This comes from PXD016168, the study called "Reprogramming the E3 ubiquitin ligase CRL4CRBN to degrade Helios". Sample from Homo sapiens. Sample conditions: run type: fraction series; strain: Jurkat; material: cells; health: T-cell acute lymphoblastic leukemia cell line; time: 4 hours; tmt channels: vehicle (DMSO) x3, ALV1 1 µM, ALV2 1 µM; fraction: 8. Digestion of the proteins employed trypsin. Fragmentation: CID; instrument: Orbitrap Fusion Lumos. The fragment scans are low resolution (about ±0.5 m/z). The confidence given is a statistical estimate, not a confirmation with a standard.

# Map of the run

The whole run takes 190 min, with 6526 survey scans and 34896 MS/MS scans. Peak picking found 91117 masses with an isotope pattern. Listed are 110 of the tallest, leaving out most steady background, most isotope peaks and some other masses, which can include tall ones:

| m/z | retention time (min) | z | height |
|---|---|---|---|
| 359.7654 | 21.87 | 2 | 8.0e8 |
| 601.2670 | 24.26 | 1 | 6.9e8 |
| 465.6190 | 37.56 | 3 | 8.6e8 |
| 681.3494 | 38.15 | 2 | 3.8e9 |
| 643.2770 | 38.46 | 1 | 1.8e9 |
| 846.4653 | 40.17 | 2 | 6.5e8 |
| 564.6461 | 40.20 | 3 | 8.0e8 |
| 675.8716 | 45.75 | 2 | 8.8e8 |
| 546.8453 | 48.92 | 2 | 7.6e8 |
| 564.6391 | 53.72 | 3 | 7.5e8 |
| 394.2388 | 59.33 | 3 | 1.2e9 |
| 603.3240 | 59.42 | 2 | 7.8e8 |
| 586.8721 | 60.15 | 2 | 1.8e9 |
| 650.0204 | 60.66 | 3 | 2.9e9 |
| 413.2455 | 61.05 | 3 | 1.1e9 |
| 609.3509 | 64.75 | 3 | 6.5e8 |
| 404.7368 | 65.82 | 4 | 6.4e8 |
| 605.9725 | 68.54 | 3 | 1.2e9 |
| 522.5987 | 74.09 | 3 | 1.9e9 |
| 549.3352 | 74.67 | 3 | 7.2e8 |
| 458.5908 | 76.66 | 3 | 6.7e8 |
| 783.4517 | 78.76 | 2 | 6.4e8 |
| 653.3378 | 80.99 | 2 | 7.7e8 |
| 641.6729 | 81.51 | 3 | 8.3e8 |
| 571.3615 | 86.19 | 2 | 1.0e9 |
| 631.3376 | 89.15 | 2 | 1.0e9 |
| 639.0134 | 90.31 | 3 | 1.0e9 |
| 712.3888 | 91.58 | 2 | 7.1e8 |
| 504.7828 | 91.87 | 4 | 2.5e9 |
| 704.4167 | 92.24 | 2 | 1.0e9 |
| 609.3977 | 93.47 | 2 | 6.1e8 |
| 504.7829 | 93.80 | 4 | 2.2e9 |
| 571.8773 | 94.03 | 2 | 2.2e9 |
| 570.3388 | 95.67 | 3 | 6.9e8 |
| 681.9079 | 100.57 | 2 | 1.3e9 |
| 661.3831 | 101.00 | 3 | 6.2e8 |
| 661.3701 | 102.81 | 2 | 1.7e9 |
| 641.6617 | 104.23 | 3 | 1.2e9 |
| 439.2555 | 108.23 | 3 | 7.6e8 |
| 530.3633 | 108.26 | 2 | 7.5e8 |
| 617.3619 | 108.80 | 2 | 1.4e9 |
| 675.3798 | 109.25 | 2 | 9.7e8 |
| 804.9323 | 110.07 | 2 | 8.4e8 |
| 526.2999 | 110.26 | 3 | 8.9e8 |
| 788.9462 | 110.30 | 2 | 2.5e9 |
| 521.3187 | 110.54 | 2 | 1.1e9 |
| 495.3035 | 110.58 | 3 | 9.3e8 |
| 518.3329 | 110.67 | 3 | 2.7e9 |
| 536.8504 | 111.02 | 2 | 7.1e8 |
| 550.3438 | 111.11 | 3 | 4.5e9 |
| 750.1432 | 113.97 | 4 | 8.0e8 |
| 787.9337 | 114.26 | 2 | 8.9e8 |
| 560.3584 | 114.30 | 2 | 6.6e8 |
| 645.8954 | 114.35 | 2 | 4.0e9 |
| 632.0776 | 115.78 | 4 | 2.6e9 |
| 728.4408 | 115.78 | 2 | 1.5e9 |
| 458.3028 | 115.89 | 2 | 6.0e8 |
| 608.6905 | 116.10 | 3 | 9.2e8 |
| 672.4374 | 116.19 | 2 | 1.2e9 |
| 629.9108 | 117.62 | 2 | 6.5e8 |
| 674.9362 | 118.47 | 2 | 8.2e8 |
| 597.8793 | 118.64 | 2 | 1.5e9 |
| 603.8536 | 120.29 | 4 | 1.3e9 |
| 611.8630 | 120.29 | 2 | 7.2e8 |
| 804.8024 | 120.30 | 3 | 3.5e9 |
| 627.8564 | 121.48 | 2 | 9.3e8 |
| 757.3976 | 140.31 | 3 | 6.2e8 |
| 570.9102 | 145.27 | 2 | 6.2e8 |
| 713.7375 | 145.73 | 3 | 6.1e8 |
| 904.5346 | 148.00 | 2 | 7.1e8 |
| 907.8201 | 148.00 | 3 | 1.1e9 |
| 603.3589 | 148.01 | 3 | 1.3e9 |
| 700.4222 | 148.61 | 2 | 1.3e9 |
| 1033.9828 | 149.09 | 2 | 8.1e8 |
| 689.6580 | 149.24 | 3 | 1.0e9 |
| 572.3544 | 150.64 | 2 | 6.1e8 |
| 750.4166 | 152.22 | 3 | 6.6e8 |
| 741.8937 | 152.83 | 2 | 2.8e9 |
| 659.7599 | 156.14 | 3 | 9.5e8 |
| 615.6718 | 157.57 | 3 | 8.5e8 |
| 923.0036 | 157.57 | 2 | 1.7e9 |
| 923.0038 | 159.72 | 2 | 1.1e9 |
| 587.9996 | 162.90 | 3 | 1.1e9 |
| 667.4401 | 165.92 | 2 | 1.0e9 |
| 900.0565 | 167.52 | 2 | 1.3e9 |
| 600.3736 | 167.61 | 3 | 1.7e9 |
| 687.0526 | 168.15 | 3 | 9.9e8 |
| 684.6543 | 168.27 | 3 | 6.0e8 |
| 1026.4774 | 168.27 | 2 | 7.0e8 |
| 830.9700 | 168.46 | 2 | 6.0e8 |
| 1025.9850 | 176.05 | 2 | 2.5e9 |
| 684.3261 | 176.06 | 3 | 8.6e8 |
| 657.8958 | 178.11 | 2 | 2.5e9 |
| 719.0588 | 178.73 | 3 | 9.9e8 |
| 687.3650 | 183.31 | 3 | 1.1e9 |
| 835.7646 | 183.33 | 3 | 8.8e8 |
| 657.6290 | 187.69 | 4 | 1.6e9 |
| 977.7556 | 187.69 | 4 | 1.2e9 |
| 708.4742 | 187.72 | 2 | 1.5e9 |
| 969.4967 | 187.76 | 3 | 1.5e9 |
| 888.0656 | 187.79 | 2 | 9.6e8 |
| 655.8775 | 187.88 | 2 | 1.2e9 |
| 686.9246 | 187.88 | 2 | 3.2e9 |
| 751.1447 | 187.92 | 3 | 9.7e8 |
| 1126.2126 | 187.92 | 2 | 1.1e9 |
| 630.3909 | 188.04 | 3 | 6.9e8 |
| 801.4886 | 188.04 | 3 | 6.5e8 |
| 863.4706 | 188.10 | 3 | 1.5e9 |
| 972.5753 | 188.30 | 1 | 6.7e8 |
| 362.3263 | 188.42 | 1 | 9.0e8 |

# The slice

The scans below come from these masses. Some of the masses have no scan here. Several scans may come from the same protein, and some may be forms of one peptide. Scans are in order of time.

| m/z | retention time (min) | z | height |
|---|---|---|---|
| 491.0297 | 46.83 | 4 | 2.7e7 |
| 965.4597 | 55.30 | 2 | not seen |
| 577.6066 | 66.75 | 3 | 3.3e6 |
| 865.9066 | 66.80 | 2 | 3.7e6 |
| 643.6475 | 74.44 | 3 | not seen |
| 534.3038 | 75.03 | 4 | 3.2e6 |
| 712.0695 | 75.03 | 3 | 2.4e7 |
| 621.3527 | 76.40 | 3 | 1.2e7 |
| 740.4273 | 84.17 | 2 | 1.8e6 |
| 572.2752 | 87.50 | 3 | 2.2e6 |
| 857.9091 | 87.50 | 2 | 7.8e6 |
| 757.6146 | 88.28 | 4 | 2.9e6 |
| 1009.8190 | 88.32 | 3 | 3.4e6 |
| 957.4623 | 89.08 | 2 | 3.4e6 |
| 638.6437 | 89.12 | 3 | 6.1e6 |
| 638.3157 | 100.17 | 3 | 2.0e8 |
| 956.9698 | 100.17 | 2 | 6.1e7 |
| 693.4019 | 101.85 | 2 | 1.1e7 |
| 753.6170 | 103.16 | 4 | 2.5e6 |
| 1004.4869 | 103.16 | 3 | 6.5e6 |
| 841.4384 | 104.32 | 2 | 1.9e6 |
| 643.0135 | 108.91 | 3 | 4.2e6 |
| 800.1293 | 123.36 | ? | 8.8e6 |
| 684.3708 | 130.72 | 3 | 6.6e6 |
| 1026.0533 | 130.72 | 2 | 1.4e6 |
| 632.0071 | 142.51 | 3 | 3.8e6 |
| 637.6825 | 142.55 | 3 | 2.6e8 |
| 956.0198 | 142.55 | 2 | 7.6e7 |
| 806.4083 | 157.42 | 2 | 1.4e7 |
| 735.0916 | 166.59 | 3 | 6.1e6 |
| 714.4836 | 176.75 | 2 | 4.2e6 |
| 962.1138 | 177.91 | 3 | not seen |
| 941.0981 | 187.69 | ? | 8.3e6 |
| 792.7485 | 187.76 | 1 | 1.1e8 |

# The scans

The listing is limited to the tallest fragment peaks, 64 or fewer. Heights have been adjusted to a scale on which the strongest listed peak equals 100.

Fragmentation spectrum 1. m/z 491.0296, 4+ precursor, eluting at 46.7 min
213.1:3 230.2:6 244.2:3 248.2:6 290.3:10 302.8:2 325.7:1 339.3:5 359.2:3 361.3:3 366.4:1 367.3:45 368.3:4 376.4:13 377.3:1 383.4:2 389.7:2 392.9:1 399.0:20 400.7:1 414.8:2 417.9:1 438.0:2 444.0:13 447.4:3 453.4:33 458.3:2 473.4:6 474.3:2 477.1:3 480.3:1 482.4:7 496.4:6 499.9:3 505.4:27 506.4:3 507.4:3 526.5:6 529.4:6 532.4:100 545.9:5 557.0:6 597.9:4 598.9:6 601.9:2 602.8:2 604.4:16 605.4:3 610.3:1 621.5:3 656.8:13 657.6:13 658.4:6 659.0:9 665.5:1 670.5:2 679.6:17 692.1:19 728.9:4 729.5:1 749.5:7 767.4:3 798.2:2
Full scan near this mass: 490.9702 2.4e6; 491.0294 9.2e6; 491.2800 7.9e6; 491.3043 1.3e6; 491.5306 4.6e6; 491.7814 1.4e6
Fragment annotation: no ion series assigned
Likeliest peptide: none found

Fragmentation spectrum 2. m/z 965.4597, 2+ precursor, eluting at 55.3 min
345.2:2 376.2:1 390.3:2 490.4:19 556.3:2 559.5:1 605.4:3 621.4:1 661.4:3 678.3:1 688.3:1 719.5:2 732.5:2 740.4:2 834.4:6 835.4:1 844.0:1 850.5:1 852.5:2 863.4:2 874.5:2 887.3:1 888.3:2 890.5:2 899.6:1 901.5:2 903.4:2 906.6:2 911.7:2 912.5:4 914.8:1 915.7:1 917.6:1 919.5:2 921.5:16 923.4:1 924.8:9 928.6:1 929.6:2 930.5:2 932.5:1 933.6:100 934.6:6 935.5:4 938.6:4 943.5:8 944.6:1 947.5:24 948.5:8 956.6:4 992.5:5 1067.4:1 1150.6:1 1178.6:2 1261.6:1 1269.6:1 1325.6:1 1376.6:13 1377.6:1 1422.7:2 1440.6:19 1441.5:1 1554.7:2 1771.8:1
Fragment annotation: 490.4 is y2 +NK(tmt) | 605.4 is y3 +N(deam) | 938.6 is y5 +WM(ox) | 661.4 is b4 | 863.4 is b6 +AM | 992.5 is b7 +E | 1178.6 is b8 +W | 1325.6 is b9 +M(ox) | 1440.6 is b10 +N(deam) | 1554.7 is b11 +N | 921.5 is y5-17 | 956.6 is precursor-18(2+) | 1441.5 is b10 iso1
Likeliest peptide: (tmt)-STNEAMEWM(ox)N(deam)NK(tmt)
Assignment confidence: 98%
Other candidates: none in contention
Source protein: Heat shock 70 kDa protein 4 (HSPA4, P34932)

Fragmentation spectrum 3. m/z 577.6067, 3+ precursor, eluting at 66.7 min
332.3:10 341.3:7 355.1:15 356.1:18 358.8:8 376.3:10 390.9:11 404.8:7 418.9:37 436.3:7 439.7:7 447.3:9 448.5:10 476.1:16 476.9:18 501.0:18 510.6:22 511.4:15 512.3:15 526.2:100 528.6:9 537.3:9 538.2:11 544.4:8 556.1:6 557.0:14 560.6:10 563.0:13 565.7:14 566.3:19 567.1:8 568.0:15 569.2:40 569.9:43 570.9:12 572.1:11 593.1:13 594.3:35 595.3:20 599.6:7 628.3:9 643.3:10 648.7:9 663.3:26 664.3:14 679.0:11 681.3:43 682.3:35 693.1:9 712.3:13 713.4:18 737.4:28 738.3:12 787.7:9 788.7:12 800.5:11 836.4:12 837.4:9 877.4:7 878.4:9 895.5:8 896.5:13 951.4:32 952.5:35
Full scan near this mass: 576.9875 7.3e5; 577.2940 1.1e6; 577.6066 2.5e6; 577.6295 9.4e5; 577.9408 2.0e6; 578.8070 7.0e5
Fragment annotation: 436.3 is y3 +M(ox)NR | 537.3 is y4 +T | 594.3 is y5 +G | 681.3 is y6 +S | 341.3 is y6(2+) | 390.9 is y7(2+) +V | 895.5 is y8 +D | 448.5 is y8(2+) | 737.4 is b4 | 836.4 is b5 +V | 951.4 is b6 +D | 526.2 is b7(2+) +V | 569.2 is b8(2+) +S | 877.4 is y8-18 | 738.3 is b4 iso1
Likeliest peptide: (tmt)-FMNDVDVSGTM(ox)NR
Assignment confidence: 99%
Other candidates: none in contention
Source protein: Heat shock 70 kDa protein 4 (HSPA4, P34932)

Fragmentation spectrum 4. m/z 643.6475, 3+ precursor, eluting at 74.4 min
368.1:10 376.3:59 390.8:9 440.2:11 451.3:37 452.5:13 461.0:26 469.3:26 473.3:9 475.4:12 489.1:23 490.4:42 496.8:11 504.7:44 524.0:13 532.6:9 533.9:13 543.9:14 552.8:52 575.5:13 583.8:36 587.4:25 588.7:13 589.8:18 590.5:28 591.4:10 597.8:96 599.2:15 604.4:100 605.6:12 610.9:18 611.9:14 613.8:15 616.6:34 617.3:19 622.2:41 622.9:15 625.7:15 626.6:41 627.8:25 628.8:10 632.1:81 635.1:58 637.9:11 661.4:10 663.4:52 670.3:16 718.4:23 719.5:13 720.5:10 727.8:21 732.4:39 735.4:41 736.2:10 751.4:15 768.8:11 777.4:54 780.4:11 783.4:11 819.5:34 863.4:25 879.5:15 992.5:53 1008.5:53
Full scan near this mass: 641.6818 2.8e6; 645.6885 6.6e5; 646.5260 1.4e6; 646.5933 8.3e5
Fragment annotation: 376.3 is y1 +K(tmt) | 490.4 is y2 +N | 604.4 is y3 +N | 735.4 is y4 +M | 635.1 is y8(2+) | 661.4 is b4 | 732.4 is b5 +A | 879.5 is b6 +M(ox) | 440.2 is b6(2+) | 1008.5 is b7 +E | 504.7 is b7(2+) | 597.8 is b8(2+) +W | 663.4 is b9(2+) +M | 777.4 is b11(2+) +NN | 473.3 is y2-17 | 587.4 is y3-17 | 718.4 is y4-17 | 637.9 is precursor-18(3+) | 605.6 is y3 iso1 | 719.5 is y4-17 iso1
Likeliest peptide: (tmt)-STNEAM(ox)EWMNNK(tmt)
Assignment confidence: 95%
Other candidates: none in contention
Source protein: Heat shock 70 kDa protein 4 (HSPA4, P34932)

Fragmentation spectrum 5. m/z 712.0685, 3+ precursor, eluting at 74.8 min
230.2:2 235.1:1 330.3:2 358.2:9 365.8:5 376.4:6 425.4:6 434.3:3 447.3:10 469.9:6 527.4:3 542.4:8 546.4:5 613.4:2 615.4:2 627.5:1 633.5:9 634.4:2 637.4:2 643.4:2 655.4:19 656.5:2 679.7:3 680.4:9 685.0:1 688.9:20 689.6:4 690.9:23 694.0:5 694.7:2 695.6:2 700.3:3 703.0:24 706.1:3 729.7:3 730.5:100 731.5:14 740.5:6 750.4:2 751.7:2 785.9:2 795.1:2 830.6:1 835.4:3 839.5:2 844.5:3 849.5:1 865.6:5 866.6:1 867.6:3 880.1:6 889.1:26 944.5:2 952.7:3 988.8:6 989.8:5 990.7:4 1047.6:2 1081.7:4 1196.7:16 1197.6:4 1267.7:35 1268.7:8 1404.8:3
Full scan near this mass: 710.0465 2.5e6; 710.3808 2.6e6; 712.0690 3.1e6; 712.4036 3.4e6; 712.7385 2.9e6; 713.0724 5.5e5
Fragment annotation: 376.4 is y1 +K(tmt) | 447.3 is y2 +A | 546.4 is y3 +V | 633.5 is y4 +S | 730.5 is y5 +P | 365.8 is y5(2+) | 867.6 is y6 +H | 434.3 is y6(2+) | 469.9 is y7(2+) +A | 527.4 is y8(2+) +D | 740.5 is y12(2+) | 889.1 is y15(2+) +PSL | 358.2 is b1 +(tmt)-Q | 542.4 is b3 +PS | 655.4 is b4 +L | 865.6 is b6 +PL | 952.7 is b7 +S | 1081.7 is b8 +E | 1196.7 is b9 +D | 1267.7 is b10 +A | 1404.8 is b11 +H | 703.0 is b11(2+) | 751.7 is b12(2+) +P | 795.1 is b13(2+) +S | 844.5 is b14(2+) +V | 615.4 is y4-18 | 694.0 is b11-18(2+) | 785.9 is b13-18(2+) | 330.3 is a1 | 656.5 is b4 iso1 | 731.5 is y5 iso1 | 866.6 is b6 iso1 | 1197.6 is b9 iso1 | 1268.7 is b10 iso1
Likeliest peptide: (tmt)-QPSLPLSEDAHPSVAK(tmt)
Assignment confidence: 99%
Other candidates: none in contention
Source protein: BAG family molecular chaperone regulator 5 (BAG5, Q9UL15)

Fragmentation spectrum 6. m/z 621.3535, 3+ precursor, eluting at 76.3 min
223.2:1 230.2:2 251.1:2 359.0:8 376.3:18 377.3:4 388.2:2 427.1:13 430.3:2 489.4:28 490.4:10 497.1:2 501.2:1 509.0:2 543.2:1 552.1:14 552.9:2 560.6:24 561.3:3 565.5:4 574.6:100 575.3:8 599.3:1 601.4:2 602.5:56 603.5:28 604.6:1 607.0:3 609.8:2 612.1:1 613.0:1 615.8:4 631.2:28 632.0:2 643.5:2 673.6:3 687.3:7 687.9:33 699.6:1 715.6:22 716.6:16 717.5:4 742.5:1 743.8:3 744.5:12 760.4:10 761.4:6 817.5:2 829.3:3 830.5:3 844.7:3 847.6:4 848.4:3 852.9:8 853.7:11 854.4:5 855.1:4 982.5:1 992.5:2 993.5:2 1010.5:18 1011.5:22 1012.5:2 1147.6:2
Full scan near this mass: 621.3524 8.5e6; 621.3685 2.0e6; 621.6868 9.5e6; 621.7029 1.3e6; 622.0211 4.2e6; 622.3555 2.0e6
Fragment annotation: 376.3 is y1 +K(tmt) | 489.4 is y2 +L | 602.5 is y3 +I | 715.6 is y4 +I | 427.1 is y5(2+) +H | 552.1 is y7(2+) +SY | 430.3 is b2 +(tmt)-AE | 760.4 is b5 +TND | 847.6 is b6 +S | 1010.5 is b7 +Y | 1147.6 is b8 +H | 574.6 is b8(2+) | 631.2 is b9(2+) +I | 992.5 is b7-18 | 993.5 is b7-17 | 377.3 is y1 iso1 | 490.4 is y2 iso1 | 603.5 is y3 iso1 | 761.4 is b5 iso1
Likeliest peptide: (tmt)-AETNDSYHIILK(tmt)
Assignment confidence: 99%
Other candidates: none in contention
Source protein: Alpha-globin transcription factor CP2 (TFCP2, Q12800)

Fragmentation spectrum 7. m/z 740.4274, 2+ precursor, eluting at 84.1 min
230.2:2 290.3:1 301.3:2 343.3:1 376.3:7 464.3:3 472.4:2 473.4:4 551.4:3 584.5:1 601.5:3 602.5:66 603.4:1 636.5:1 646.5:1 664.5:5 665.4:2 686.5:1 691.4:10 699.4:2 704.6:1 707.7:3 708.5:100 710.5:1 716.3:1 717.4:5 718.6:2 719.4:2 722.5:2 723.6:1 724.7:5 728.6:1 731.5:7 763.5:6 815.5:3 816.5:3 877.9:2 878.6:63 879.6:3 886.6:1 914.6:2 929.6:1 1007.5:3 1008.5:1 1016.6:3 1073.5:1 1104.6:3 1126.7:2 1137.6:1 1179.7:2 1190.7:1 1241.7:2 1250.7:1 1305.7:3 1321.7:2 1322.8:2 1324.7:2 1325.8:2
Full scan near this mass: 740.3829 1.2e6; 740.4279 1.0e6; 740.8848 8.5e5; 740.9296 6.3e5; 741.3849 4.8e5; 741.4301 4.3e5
Fragment annotation: 376.3 is y1 +K(tmt) | 602.5 is y3 +PE | 717.4 is y4 +D | 1016.6 is y7 +SLV | 1179.7 is y8 +Y | 464.3 is b2 +(tmt)-AY | 551.4 is b3 +S | 664.5 is b4 +L | 763.5 is b5 +V | 878.6 is b6 +D | 1104.6 is b8 +PE | 731.5 is precursor-18(2+) | 603.4 is y3 iso1 | 665.4 is b4 iso1 | 718.6 is y4 iso1 | 879.6 is b6 iso1
Likeliest peptide: (tmt)-AYSLVDPEK(tmt)
Assignment confidence: 99%
Other candidates: none in contention
Source protein: Signal recognition particle subunit SRP72 (SRP72, O76094)

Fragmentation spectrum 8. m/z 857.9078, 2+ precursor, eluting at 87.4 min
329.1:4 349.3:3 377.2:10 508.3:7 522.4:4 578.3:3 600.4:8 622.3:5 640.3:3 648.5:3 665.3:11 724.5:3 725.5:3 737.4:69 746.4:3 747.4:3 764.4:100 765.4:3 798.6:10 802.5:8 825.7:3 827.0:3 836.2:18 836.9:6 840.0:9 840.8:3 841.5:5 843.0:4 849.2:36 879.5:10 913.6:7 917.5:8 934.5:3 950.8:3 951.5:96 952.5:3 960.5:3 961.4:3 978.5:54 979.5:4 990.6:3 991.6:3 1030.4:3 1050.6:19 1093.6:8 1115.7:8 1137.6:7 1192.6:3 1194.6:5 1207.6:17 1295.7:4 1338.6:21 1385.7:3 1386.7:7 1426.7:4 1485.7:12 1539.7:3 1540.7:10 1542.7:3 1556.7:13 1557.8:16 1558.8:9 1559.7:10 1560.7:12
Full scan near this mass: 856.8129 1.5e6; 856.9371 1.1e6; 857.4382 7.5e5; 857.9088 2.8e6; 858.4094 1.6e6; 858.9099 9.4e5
Relative to scan 3, the neutral mass is about 16.00 Da lighter. The peaks in common include that scan's b4 and b6. Moved by the same mass: that scan's y5 to 578.3, y6 to 665.3, y8 to 879.5.
Fragment annotation: 578.3 is y5 | 665.3 is y6 +S | 764.4 is y7 +V | 879.5 is y8 +D | 978.5 is y9 +V | 1093.6 is y10 +D | 1207.6 is y11 +N | 1338.6 is y12 +M | 377.2 is b1 +(tmt)-F | 508.3 is b2 +M | 622.3 is b3 +N | 737.4 is b4 +D | 951.5 is b6 +VD | 1050.6 is b7 +V | 1137.6 is b8 +S | 1194.6 is b9 +G | 1295.7 is b10 +T | 1426.7 is b11 +M | 1540.7 is b12 +N | 746.4 is y7-18 | 960.5 is y9-18 | 934.5 is b6-17 | 349.3 is a1 | 849.2 is precursor-18(2+) | 765.4 is y7 iso1 | 952.5 is b6 iso1 | 979.5 is y9 iso1
Likeliest peptide: (tmt)-FMNDVDVSGTMNR
Assignment confidence: 99%
Other candidates: none in contention
Source protein: Heat shock 70 kDa protein 4 (HSPA4, P34932)

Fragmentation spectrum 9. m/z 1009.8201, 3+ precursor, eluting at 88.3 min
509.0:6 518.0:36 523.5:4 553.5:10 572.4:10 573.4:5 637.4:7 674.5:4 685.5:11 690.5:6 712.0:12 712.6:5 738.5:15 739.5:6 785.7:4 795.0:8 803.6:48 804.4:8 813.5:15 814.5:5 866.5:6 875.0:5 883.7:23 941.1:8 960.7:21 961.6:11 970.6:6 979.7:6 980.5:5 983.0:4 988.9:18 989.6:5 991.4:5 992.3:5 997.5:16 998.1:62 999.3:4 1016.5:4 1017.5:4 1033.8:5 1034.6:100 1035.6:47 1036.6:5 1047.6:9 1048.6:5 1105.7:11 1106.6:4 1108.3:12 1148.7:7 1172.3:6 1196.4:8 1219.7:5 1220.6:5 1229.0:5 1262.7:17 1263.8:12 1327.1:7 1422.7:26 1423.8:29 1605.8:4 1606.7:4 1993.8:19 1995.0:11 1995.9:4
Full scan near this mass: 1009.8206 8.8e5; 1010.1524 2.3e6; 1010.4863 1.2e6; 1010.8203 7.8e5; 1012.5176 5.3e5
Fragment annotation: 523.5 is y2 +M(ox)K(tmt) | 637.4 is y3 +N | 738.5 is y4 +T | 866.5 is y5 +Q | 1034.6 is y7 +PA | 518.0 is y7(2+) | 1105.7 is y8 +A | 553.5 is y8(2+) | 1219.7 is y9 +N | 690.5 is y10(2+) +C(cam) | 1605.8 is y12 +PE | 803.6 is y12(2+) | 883.7 is y13(2+) +C(cam) | 1108.3 is y17(2+) | 1172.3 is y18(2+) +Q | 572.4 is b3 +(tmt)-NEV | 685.5 is b4 +L | 813.5 is b5 +Q | 960.7 is b6 +F | 1047.6 is b7 +S | 1148.7 is b8 +T | 1262.7 is b9 +N | 1422.7 is b10 +C(cam) | 712.0 is b10(2+) | 997.5 is b15(2+) | 1196.4 is b19(2+) | 988.9 is b15-18(2+) or b15-17(2+) | 573.4 is b3 iso1 | 739.5 is y4 iso1 | 814.5 is b5 iso1 | 961.6 is b6 iso1 | 1035.6 is y7 iso1 | 1048.6 is b7 iso1 | 1106.6 is y8 iso1 | 1263.8 is b9 iso1 | 1606.7 is y12 iso1
Likeliest peptide: (tmt)-NEVLQFSTNC(cam)PEC(cam)NAPAQTNM(ox)K(tmt)
Assignment confidence: 99%
Other candidates: none in contention
Source protein: Zinc finger protein ZPR1 (ZPR1, O75312)

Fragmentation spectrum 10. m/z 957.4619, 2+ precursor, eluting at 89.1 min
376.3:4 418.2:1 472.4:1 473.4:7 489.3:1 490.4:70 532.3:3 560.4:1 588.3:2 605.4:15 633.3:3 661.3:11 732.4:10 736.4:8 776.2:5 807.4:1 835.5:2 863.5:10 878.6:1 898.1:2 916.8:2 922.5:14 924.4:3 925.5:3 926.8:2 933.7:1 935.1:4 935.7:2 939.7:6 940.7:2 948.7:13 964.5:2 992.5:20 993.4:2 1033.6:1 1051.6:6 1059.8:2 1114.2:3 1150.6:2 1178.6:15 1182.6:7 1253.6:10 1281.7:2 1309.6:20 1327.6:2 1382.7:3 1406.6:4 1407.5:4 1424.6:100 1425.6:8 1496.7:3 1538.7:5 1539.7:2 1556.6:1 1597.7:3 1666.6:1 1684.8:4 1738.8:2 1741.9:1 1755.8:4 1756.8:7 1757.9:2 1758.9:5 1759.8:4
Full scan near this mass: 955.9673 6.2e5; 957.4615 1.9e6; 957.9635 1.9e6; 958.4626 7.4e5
Relative to scan 2, this peptide measures about 16.00 Da lighter. The peaks in common include that scan's b4, b6, b7, b8, y2 and y3. Moved by the same mass: scan 2's b9 to 1309.6, b10 to 1424.6, b11 to 1538.7, y5 to 922.5.
Fragment annotation: 376.3 is y1 +K(tmt) | 490.4 is y2 +N | 605.4 is y3 +N(deam) | 736.4 is y4 +M | 922.5 is y5 +W | 1051.6 is y6 +E | 1182.6 is y7 +M | 1253.6 is y8 +A | 1382.7 is y9 +E | 1496.7 is y10 +N | 1597.7 is y11 +T | 532.3 is b3 +(tmt)-STN | 661.3 is b4 +E | 732.4 is b5 +A | 863.5 is b6 +M | 992.5 is b7 +E | 1178.6 is b8 +W | 1309.6 is b9 +M | 1424.6 is b10 +N(deam) | 1538.7 is b11 +N | 473.4 is y2-17 | 1033.6 is y6-18 | 1406.6 is b10-18 | 633.3 is a4 | 1150.6 is a8 | 1281.7 is a9 | 948.7 is precursor-18(2+) | 993.4 is b7 iso1 | 1425.6 is b10 iso1 | 1539.7 is b11 iso1
Likeliest peptide: (tmt)-STNEAMEWMN(deam)NK(tmt)
Assignment confidence: 99%
Other candidates: none in contention
Source protein: Heat shock 70 kDa protein 4 (HSPA4, P34932)

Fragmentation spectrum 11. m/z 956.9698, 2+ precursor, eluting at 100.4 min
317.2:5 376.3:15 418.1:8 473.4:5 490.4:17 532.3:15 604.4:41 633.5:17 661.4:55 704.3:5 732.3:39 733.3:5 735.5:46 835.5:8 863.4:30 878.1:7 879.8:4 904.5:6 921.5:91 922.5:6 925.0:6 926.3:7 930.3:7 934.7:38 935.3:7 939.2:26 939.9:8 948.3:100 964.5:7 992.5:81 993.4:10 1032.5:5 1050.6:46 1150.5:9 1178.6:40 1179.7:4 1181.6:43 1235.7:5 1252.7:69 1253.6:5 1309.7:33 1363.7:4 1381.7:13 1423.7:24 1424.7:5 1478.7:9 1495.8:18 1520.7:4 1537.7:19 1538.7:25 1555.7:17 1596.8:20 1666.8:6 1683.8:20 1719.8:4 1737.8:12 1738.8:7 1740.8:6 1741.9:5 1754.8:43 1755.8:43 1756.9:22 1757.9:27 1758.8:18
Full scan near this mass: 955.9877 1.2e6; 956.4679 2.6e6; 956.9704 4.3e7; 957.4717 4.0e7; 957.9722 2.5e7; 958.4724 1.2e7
Against scan 10, the neutral mass is about 0.98 Da lighter. Recurring here: that scan's b4, b5, b6, b7, b8, b9, y1 and y2.
Fragment annotation: 376.3 is y1 +K(tmt) | 490.4 is y2 +N | 604.4 is y3 +N | 735.5 is y4 +M | 921.5 is y5 +W | 1050.6 is y6 +E | 1181.6 is y7 +M | 1252.7 is y8 +A | 1381.7 is y9 +E | 1495.8 is y10 +N | 1596.8 is y11 +T | 317.2 is b1 +(tmt)-S | 418.1 is b2 +T | 532.3 is b3 +N | 661.4 is b4 +E | 732.3 is b5 +A | 863.4 is b6 +M | 992.5 is b7 +E | 1178.6 is b8 +W | 1309.7 is b9 +M | 1423.7 is b10 +N | 1537.7 is b11 +N | 473.4 is y2-17 | 904.5 is y5-17 | 1032.5 is y6-18 | 1235.7 is y8-17 | 1363.7 is y9-18 | 1478.7 is y10-17 | 1520.7 is b11-17 | 633.5 is a4 | 704.3 is a5 | 835.5 is a6 | 964.5 is a7 | 1150.5 is a8 | 948.3 is precursor-18(2+) | 733.3 is b5 iso1 | 922.5 is y5 iso1 | 993.4 is b7 iso1 | 1179.7 is b8 iso1 | 1253.6 is y8 iso1 | 1424.7 is b10 iso1
Likeliest peptide: (tmt)-STNEAMEWMNNK(tmt)
Assignment confidence: 99%
Other candidates: none in contention
Source protein: Heat shock 70 kDa protein 4 (HSPA4, P34932)

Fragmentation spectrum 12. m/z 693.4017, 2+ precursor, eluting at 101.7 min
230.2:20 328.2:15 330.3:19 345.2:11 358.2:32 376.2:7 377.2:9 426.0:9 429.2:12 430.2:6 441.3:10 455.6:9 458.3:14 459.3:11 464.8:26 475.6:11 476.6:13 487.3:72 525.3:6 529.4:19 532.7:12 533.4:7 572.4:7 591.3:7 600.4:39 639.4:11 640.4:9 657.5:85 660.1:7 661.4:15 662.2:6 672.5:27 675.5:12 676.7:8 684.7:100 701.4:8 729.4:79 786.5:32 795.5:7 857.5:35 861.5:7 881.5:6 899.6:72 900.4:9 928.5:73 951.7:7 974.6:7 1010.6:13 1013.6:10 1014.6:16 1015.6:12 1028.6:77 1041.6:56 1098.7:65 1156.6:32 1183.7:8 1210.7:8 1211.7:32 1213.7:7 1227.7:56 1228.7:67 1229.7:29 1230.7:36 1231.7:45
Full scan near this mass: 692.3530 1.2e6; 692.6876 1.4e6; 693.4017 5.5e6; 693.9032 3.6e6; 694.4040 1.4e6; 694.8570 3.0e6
Fragment annotation: 345.2 is y3 +GIR | 458.3 is y4 +L | 529.4 is y5 +A | 657.5 is y6 +Q | 786.5 is y7 +E | 899.6 is y8 +L | 1028.6 is y9 +E | 358.2 is b1 +(tmt)-Q | 487.3 is b2 +E | 600.4 is b3 +L | 729.4 is b4 +E | 857.5 is b5 +Q | 928.5 is b6 +A | 1041.6 is b7 +L | 1098.7 is b8 +G | 1211.7 is b9 +I | 328.2 is y3-17 | 639.4 is y6-18 | 881.5 is y8-18 | 1010.6 is y9-18 | 330.3 is a1 | 572.4 is a3 | 701.4 is a4 | 1013.6 is a7 | 1183.7 is a9 | 441.3 is y4-17 or y8-18(2+) | 684.7 is precursor-18(2+) | 900.4 is y8 iso1
Likeliest peptide: (tmt)-QELEQALGIR
Assignment confidence: 99%
Other candidates: none in contention
Source protein: SWI/SNF-related matrix-associated actin-dependent regulator of chromatin subfamily D member 1 (SMARCD1, Q96GM5)

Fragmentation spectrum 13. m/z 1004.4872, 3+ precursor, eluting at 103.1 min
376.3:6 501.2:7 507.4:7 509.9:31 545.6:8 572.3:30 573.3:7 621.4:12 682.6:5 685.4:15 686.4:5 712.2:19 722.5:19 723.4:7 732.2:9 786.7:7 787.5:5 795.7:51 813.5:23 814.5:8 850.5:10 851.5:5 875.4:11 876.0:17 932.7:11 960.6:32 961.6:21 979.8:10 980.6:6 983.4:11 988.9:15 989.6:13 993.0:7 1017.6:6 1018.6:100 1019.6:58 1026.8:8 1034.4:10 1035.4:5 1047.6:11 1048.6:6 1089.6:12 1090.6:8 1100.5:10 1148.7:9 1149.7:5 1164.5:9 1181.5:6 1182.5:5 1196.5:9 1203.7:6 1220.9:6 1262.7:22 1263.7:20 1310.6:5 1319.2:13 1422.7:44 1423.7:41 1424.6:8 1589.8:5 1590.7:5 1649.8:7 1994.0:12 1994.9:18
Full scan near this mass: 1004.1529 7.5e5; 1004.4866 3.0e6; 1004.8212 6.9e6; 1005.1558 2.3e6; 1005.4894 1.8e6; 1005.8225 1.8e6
Compared with scan 9, this peptide measures about 16.00 Da lighter. The peaks in common include that scan's b5, b6, b7, b8, b9, b10, b10(2+) and b19(2+). Moved by the same mass: scan 9's y2 to 507.4, y3 to 621.4, y4 to 722.5, y5 to 850.5, y7 to 1018.6.
Fragment annotation: 376.3 is y1 +K(tmt) | 507.4 is y2 +M | 621.4 is y3 +N | 722.5 is y4 +T | 850.5 is y5 +Q | 1018.6 is y7 +PA | 509.9 is y7(2+) | 1089.6 is y8 +A | 545.6 is y8(2+) | 1203.7 is y9 +N | 682.6 is y10(2+) +C(cam) | 1589.8 is y12 +PE | 795.7 is y12(2+) | 875.4 is y13(2+) +C(cam) | 932.7 is y14(2+) +N | 983.4 is y15(2+) +T | 1026.8 is y16(2+) +S | 1100.5 is y17(2+) +F | 1220.9 is y19(2+) +LQ | 572.3 is b3 +(tmt)-NEV | 685.4 is b4 +L | 813.5 is b5 +Q | 960.6 is b6 +F | 1047.6 is b7 +S | 1148.7 is b8 +T | 1262.7 is b9 +N | 1422.7 is b10 +C(cam) | 712.2 is b10(2+) | 1994.0 is b15 | 1196.5 is b19(2+) | 1017.6 is y16-18(2+) | 573.3 is b3 iso1 | 686.4 is b4 iso1 | 723.4 is y4 iso1 | 814.5 is b5 iso1 | 851.5 is y5 iso1 | 961.6 is b6 iso1 | 1019.6 is y7 iso1 | 1048.6 is b7 iso1 | 1090.6 is y8 iso1 | 1149.7 is b8 iso1 | 1263.7 is b9 iso1 | 1423.7 is b10 iso1 | 1590.7 is y12 iso1 | 1994.9 is b15 iso1
Likeliest peptide: (tmt)-NEVLQFSTNC(cam)PEC(cam)NAPAQTNMK(tmt)
Assignment confidence: 99%
Other candidates: none in contention
Source protein: Zinc finger protein ZPR1 (ZPR1, O75312)

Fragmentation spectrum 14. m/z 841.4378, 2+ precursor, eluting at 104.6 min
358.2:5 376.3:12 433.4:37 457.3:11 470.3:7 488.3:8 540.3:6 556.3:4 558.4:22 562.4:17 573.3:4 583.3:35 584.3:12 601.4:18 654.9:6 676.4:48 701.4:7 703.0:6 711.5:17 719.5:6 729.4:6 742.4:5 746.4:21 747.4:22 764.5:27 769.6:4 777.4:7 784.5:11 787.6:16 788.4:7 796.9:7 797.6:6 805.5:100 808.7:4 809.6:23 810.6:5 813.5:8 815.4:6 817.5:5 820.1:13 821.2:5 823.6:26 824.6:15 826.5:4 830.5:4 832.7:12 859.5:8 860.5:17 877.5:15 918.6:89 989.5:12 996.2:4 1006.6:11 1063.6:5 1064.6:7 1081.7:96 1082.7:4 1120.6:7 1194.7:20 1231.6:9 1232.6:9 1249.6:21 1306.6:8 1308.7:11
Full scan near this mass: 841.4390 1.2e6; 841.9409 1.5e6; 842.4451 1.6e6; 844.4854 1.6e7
Fragment annotation: 376.3 is y1 +K(tmt) | 433.4 is y2 +G | 562.4 is y3 +E | 676.4 is y4 +N | 805.5 is y5 +E | 918.6 is y6 +I | 1081.7 is y7 +Y | 1194.7 is y8 +L | 1308.7 is y9 +N | 654.9 is y9(2+) | 711.5 is y10(2+) +L | 488.3 is b4 | 601.4 is b5 +L | 764.5 is b6 +Y | 877.5 is b7 +I | 1006.6 is b8 +E | 1120.6 is b9 +N | 1249.6 is b10 +E | 1306.6 is b11 +G | 358.2 is y1-18 | 1063.6 is y7-18 | 1064.6 is y7-17 | 470.3 is b4-18 | 583.3 is b5-18 | 746.4 is b6-18 | 747.4 is b6-17 | 859.5 is b7-18 | 860.5 is b7-17 | 989.5 is b8-17 | 1231.6 is b10-18 | 1232.6 is b10-17 | 573.3 is a5 | 832.7 is precursor-18(2+) | 1082.7 is y7 iso1
Likeliest peptide: EMLNLYIENEGK(tmt)
Assignment confidence: 99%
Other candidates: none in contention
Source protein: Heat shock 70 kDa protein 4 (HSPA4, P34932)

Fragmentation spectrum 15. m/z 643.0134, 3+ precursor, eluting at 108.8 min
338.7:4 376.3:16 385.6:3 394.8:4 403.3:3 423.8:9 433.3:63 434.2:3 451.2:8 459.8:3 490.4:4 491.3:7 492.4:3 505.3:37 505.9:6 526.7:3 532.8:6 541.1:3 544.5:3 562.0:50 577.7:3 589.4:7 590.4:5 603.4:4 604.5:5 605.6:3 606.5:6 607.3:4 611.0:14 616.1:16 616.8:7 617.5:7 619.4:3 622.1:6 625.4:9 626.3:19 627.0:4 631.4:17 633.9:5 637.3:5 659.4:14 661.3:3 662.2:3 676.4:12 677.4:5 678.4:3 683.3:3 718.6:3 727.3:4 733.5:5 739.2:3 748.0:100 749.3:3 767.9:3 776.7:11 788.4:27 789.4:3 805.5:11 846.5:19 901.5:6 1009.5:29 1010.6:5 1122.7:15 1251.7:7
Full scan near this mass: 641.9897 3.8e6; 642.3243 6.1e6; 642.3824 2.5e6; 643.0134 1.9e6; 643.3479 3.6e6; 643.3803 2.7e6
Relative to scan 14, this peptide measures about 245.16 Da heavier. Shared peaks include scan 14's y1, y2, y4 and y5. Shifted by that mass: that scan's b4 to 733.5, b5 to 846.5, b6 to 1009.5, b7 to 1122.7, b8 to 1251.7.
Fragment annotation: 376.3 is y1 +K(tmt) | 433.3 is y2 +G | 676.4 is y4 +NE | 805.5 is y5 +E | 459.8 is y6(2+) +I | 619.4 is b3 +(tmt)-EM(ox)L | 733.5 is b4 +N | 846.5 is b5 +L | 423.8 is b5(2+) | 1009.5 is b6 +Y | 505.3 is b6(2+) | 1122.7 is b7 +I | 562.0 is b7(2+) | 1251.7 is b8 +E | 626.3 is b8(2+) | 683.3 is b9(2+) +N | 748.0 is b10(2+) +E | 776.7 is b11(2+) +G | 544.5 is y3-18 | 659.4 is y4-17 | 788.4 is y5-17 | 901.5 is y6-17 | 434.2 is y2 iso1 | 677.4 is y4 iso1 | 789.4 is y5-17 iso1 | 1010.6 is b6 iso1
Likeliest peptide: (tmt)-EM(ox)LNLYIENEGK(tmt)
Assignment confidence: 99%
Other candidates: none in contention
Source protein: Heat shock 70 kDa protein 4 (HSPA4, P34932)

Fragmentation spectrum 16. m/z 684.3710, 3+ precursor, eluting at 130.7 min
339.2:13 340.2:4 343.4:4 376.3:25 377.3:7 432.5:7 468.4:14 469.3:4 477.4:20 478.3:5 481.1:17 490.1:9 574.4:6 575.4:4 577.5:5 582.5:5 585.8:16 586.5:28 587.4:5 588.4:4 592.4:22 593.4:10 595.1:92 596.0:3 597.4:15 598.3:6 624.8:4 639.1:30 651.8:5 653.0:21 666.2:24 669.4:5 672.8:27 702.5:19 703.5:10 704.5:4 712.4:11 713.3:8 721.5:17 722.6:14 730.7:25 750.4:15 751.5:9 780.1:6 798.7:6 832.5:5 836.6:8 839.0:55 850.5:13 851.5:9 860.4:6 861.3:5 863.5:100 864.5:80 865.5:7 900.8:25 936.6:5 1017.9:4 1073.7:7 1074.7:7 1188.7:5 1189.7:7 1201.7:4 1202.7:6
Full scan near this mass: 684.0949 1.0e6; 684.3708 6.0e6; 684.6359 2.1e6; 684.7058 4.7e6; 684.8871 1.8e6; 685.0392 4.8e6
Fragment annotation: 376.3 is y1 +K(tmt) | 477.4 is y2 +T | 592.4 is y3 +D | 721.5 is y4 +E | 850.5 is y5 +E | 490.1 is y6(2+) +Q | 1188.7 is y8 +PL | 595.1 is y8(2+) | 750.4 is b4 | 863.5 is b5 +I | 1073.7 is b7 +PL | 1201.7 is b8 +Q | 666.2 is b9(2+) +E | 730.7 is b10(2+) +E | 574.4 is y3-18 | 832.5 is y5-18 | 585.8 is y8-18(2+) | 377.3 is y1 iso1 | 478.3 is y2 iso1 | 593.4 is y3 iso1 | 751.5 is b4 iso1 | 851.5 is y5 iso1
Likeliest peptide: (tmt)-DEIYIPLQEEDTK(tmt)
Assignment confidence: 99%
Other candidates: none in contention
Source protein: Probable E3 ubiquitin-protein ligase HECTD4 (HECTD4, Q9Y4D8)

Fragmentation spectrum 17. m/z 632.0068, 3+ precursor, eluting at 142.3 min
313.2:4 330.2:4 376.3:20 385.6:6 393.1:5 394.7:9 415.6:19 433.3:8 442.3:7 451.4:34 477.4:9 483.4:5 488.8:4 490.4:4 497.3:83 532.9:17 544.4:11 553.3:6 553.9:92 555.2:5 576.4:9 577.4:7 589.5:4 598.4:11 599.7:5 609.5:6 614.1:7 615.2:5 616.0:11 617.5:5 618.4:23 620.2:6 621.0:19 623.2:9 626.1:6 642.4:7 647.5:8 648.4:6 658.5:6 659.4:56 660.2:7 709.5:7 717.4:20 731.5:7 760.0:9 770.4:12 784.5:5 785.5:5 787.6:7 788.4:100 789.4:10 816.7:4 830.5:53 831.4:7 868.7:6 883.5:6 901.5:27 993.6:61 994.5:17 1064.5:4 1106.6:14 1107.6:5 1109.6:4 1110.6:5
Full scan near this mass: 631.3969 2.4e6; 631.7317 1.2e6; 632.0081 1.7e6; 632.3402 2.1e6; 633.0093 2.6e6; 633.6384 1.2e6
Against scan 15, this peptide measures about 33.02 Da lighter. The peaks in common include that scan's y1 and y2. Shifted by that mass, divided by the ion's charge: scan 15's b10(2+) to 731.5.
Fragment annotation: 376.3 is y1 +K(tmt) | 433.3 is y2 +G | 659.4 is y4 +N(-nh3)E | 330.2 is y4(2+) | 788.4 is y5 +E | 394.7 is y5(2+) | 901.5 is y6 +I | 451.4 is y6(2+) | 1064.5 is y7 +Y | 532.9 is y7(2+) | 589.5 is y8(2+) +L | 717.4 is b4 | 830.5 is b5 +L | 993.6 is b6 +Y | 497.3 is b6(2+) | 1106.6 is b7 +I | 553.9 is b7(2+) | 618.4 is b8(2+) +E | 731.5 is b10(2+) +N(-nh3)E | 544.4 is y3-18 | 642.4 is y4-17 | 770.4 is y5-18 | 883.5 is y6-18 | 789.4 is y5 iso1 | 831.4 is b5 iso1 | 994.5 is b6 iso1 | 1107.6 is b7 iso1
Likeliest peptide: (tmt)-EMLNLYIEN(-nh3)EGK(tmt)
Assignment confidence: 75%
Other candidates: none in contention
Source protein: Heat shock 70 kDa protein 4 (HSPA4, P34932), if the peptide is right

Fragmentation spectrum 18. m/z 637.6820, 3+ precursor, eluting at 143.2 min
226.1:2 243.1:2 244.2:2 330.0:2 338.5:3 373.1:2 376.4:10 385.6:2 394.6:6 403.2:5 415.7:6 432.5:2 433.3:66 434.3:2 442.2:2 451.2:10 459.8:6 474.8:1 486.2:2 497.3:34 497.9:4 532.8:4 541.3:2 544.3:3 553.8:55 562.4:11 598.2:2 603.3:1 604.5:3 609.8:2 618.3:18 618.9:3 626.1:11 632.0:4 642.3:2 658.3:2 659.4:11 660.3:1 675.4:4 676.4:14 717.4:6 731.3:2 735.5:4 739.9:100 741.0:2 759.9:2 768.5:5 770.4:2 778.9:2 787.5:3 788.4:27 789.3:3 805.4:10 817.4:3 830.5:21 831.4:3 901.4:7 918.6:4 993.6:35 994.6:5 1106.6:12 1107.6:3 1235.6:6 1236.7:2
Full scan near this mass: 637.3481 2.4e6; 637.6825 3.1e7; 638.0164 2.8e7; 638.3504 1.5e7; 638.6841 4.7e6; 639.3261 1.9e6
Against scan 14, the neutral mass is about 229.16 Da heavier. Recurring here: scan 14's y1, y2, y3, y4, y5 and y6. Shifted by that mass: that scan's b4 to 717.4, b5 to 830.5, b6 to 993.6, b7 to 1106.6, b8 to 1235.6.
Fragment annotation: 376.4 is y1 +K(tmt) | 433.3 is y2 +G | 562.4 is y3 +E | 676.4 is y4 +N | 805.4 is y5 +E | 403.2 is y5(2+) | 918.6 is y6 +I | 459.8 is y6(2+) | 717.4 is b4 | 830.5 is b5 +L | 993.6 is b6 +Y | 497.3 is b6(2+) | 1106.6 is b7 +I | 553.8 is b7(2+) | 1235.6 is b8 +E | 618.3 is b8(2+) | 675.4 is b9(2+) +N | 739.9 is b10(2+) +E | 659.4 is y4-17 | 787.5 is y5-18 | 788.4 is y5-17 | 451.2 is y6-17(2+) or y6-18(2+) | 434.3 is y2 iso1 | 660.3 is y4-17 iso1 | 789.3 is y5-17 iso1 | 831.4 is b5 iso1 | 994.6 is b6 iso1 | 1107.6 is b7 iso1 | 1236.7 is b8 iso1
Likeliest peptide: (tmt)-EMLNLYIENEGK(tmt)
Assignment confidence: 99%
Other candidates: none in contention
Source protein: Heat shock 70 kDa protein 4 (HSPA4, P34932)

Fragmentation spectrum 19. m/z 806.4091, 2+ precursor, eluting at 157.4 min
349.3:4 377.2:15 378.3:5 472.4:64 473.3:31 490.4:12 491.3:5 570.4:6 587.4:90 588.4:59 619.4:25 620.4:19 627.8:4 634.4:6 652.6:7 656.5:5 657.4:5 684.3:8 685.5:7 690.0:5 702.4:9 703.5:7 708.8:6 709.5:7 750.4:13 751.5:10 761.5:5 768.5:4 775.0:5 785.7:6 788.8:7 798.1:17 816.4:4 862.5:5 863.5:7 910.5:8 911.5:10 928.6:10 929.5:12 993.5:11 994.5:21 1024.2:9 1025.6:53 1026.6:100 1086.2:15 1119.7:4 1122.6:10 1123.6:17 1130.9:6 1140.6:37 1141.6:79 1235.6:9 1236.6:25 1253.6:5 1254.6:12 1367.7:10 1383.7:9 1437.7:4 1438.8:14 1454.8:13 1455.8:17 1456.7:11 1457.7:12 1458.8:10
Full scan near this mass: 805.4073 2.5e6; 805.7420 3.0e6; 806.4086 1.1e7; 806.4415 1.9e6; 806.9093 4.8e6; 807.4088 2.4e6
Fragment annotation: 472.4 is y4 | 587.4 is y5 +D | 702.4 is y6 +N(deam) | 862.5 is y7 +C(cam) | 993.5 is y8 +M | 1122.6 is y9 +E | 1235.6 is y10 +L | 377.2 is b1 +(tmt)-F | 490.4 is b2 +L | 619.4 is b3 +E | 750.4 is b4 +M | 910.5 is b5 +C(cam) | 1025.6 is b6 +N(deam) | 1140.6 is b7 +D | 1253.6 is b8 +L | 1437.7 is b10 +LA | 570.4 is y5-17 | 684.3 is y6-18 | 1123.6 is b7-17 | 1236.6 is b8-17 | 349.3 is a1 | 378.3 is b1 iso1 | 491.3 is b2 iso1
Likeliest peptide: (tmt)-FLEMC(cam)N(deam)DLLAR
Assignment confidence: 99%
Other candidates: none in contention
Source protein: Heat shock 70 kDa protein 4 (HSPA4, P34932)

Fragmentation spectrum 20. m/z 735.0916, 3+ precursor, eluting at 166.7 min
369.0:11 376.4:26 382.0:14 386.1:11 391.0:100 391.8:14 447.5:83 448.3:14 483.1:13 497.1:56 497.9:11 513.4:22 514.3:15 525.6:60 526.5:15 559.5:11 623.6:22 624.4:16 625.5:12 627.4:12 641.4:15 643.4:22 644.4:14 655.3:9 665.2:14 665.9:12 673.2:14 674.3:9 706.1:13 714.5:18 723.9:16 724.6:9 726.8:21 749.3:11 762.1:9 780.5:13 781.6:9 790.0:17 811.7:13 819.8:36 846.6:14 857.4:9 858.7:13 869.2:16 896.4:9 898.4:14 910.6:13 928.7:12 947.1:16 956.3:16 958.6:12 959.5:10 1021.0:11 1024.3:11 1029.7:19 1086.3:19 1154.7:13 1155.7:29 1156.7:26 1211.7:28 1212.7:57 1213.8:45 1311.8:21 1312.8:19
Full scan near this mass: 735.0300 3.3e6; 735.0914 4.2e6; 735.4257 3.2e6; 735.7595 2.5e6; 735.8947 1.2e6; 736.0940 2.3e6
Fragment annotation: 627.4 is y6 | 857.4 is y8 +MV | 958.6 is y9 +T | 1154.7 is y11 +PV | 1211.7 is y12 +G | 643.4 is b5 | 780.5 is b6 +H | 391.0 is b6(2+) | 447.5 is b7(2+) +L | 497.1 is b8(2+) +V | 525.6 is b9(2+) +G | 623.6 is b11(2+) +PV | 665.2 is b12-18(2+) | 386.1 is y4 or b2
Likeliest peptide: (tmt)-VGGVTHLVGPVTMVLQGGPR
Assignment confidence: 99%
Other candidates: none in contention
Source protein: Probable E3 ubiquitin-protein ligase HECTD4 (HECTD4, Q9Y4D8)

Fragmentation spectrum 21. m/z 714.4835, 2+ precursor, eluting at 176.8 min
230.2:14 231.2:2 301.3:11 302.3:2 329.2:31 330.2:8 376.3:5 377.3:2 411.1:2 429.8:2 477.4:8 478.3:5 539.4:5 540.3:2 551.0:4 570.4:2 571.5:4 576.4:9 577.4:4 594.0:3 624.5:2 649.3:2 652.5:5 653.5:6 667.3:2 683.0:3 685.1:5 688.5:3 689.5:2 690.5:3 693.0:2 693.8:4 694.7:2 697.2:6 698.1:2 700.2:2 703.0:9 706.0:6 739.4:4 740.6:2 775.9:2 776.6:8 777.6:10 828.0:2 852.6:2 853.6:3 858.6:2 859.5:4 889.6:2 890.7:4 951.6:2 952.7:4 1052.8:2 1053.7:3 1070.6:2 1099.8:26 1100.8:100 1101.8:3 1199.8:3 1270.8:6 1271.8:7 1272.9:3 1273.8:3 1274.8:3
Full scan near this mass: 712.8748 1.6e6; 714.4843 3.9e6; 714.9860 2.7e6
Fragment annotation: 376.3 is y1 +K(tmt) | 477.4 is y2 +T | 576.4 is y3 +V | 776.6 is y5 +SI | 889.6 is y6 +I | 1099.8 is y8 +PL | 329.2 is b1 +(tmt)-V | 539.4 is b3 +PL | 652.5 is b4 +I | 739.4 is b5 +S | 852.6 is b6 +I | 951.6 is b7 +V | 1052.8 is b8 +T | 301.3 is a1 | 624.5 is a4 | 377.3 is y1 iso1 | 540.3 is b3 iso1 | 577.4 is y3 iso1 | 740.6 is b5 iso1
Likeliest peptide: (tmt)-VPLISIVTK(tmt)
Assignment confidence: 99%
Other candidates: none in contention
Source protein: Cytochrome P450 2U1 (CYP2U1, Q7Z449)

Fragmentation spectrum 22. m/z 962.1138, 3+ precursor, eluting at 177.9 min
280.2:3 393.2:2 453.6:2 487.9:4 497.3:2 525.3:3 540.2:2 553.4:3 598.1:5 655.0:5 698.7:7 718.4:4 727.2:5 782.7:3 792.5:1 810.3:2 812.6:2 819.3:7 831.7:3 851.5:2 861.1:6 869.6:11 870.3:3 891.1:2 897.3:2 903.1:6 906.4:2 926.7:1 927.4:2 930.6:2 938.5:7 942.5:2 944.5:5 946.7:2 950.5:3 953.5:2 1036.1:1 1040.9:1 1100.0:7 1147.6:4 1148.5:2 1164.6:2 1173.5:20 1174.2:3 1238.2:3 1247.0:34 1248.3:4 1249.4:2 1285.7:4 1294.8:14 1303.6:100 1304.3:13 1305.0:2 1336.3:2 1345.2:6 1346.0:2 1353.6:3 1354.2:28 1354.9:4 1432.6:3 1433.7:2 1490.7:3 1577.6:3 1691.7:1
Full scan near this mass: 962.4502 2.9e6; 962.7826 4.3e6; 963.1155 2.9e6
Fragment annotation: no ion series assigned
Likeliest peptide: no peptide assigned

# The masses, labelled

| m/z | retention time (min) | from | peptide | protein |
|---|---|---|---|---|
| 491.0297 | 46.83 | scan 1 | unlabelled | - |
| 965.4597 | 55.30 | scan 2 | (tmt)-STNEAMEWM(ox)N(deam)NK(tmt) | HSPA4 |
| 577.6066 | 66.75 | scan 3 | (tmt)-FMNDVDVSGTM(ox)NR | HSPA4 |
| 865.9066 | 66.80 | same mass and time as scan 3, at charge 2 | (tmt)-FMNDVDVSGTM(ox)NR | HSPA4 |
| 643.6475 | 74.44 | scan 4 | (tmt)-STNEAM(ox)EWMNNK(tmt) | HSPA4 |
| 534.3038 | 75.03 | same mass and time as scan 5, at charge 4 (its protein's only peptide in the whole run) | (tmt)-QPSLPLSEDAHPSVAK(tmt) | BAG5 (rests on one peptide) |
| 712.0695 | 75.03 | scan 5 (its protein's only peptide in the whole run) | (tmt)-QPSLPLSEDAHPSVAK(tmt) | BAG5 (rests on one peptide) |
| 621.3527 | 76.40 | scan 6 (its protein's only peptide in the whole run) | (tmt)-AETNDSYHIILK(tmt) | TFCP2 (rests on one peptide) |
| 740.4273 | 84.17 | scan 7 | (tmt)-AYSLVDPEK(tmt) | SRP72 |
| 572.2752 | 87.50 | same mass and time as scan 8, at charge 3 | (tmt)-FMNDVDVSGTMNR | HSPA4 |
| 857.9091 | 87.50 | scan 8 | (tmt)-FMNDVDVSGTMNR | HSPA4 |
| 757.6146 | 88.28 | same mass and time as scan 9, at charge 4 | (tmt)-NEVLQFSTNC(cam)PEC(cam)NAPAQTNM(ox)K(tmt) | ZPR1 |
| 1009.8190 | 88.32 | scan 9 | (tmt)-NEVLQFSTNC(cam)PEC(cam)NAPAQTNM(ox)K(tmt) | ZPR1 |
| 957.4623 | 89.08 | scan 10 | (tmt)-STNEAMEWMN(deam)NK(tmt) | HSPA4 |
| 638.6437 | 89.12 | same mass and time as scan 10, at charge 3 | (tmt)-STNEAMEWMN(deam)NK(tmt) | HSPA4 |
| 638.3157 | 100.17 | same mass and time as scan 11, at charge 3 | (tmt)-STNEAMEWMNNK(tmt) | HSPA4 |
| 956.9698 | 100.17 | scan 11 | (tmt)-STNEAMEWMNNK(tmt) | HSPA4 |
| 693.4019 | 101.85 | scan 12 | (tmt)-QELEQALGIR | SMARCD1 |
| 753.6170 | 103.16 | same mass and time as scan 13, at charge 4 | (tmt)-NEVLQFSTNC(cam)PEC(cam)NAPAQTNMK(tmt) | ZPR1 |
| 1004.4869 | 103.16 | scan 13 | (tmt)-NEVLQFSTNC(cam)PEC(cam)NAPAQTNMK(tmt) | ZPR1 |
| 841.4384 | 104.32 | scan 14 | EMLNLYIENEGK(tmt) | HSPA4 |
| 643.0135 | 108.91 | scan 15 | (tmt)-EM(ox)LNLYIENEGK(tmt) | HSPA4 |
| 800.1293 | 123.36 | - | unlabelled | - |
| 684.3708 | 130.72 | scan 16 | (tmt)-DEIYIPLQEEDTK(tmt) | HECTD4 |
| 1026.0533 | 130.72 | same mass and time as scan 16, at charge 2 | (tmt)-DEIYIPLQEEDTK(tmt) | HECTD4 |
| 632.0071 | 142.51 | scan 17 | (tmt)-EMLNLYIEN(-nh3)EGK(tmt) (uncertain) | HSPA4, if the peptide is right |
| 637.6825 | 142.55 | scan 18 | (tmt)-EMLNLYIENEGK(tmt) | HSPA4 |
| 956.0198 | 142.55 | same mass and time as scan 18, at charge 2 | (tmt)-EMLNLYIENEGK(tmt) | HSPA4 |
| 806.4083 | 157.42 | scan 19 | (tmt)-FLEMC(cam)N(deam)DLLAR | HSPA4 |
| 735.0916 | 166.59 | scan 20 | (tmt)-VGGVTHLVGPVTMVLQGGPR | HECTD4 |
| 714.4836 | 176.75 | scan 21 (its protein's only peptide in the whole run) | (tmt)-VPLISIVTK(tmt) | CYP2U1 (rests on one peptide) |
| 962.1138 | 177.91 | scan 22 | unlabelled | - |
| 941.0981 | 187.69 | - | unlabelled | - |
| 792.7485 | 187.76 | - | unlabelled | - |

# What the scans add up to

- Scans 2, 3, 4, 8, 10, 11, 14, 15, 18 and 19: 4 peptides of Heat shock 70 kDa protein 4 (HSPA4, P34932). These scans cover residues 291-303, 306-316, 592-603 and 737-748 of its 840 residues. Scan 17 may belong here too.
- Scans 16 and 20: 2 peptides of Probable E3 ubiquitin-protein ligase HECTD4 (HECTD4, Q9Y4D8). These scans cover residues 1212-1231 and 3008-3020 of its 3996 residues.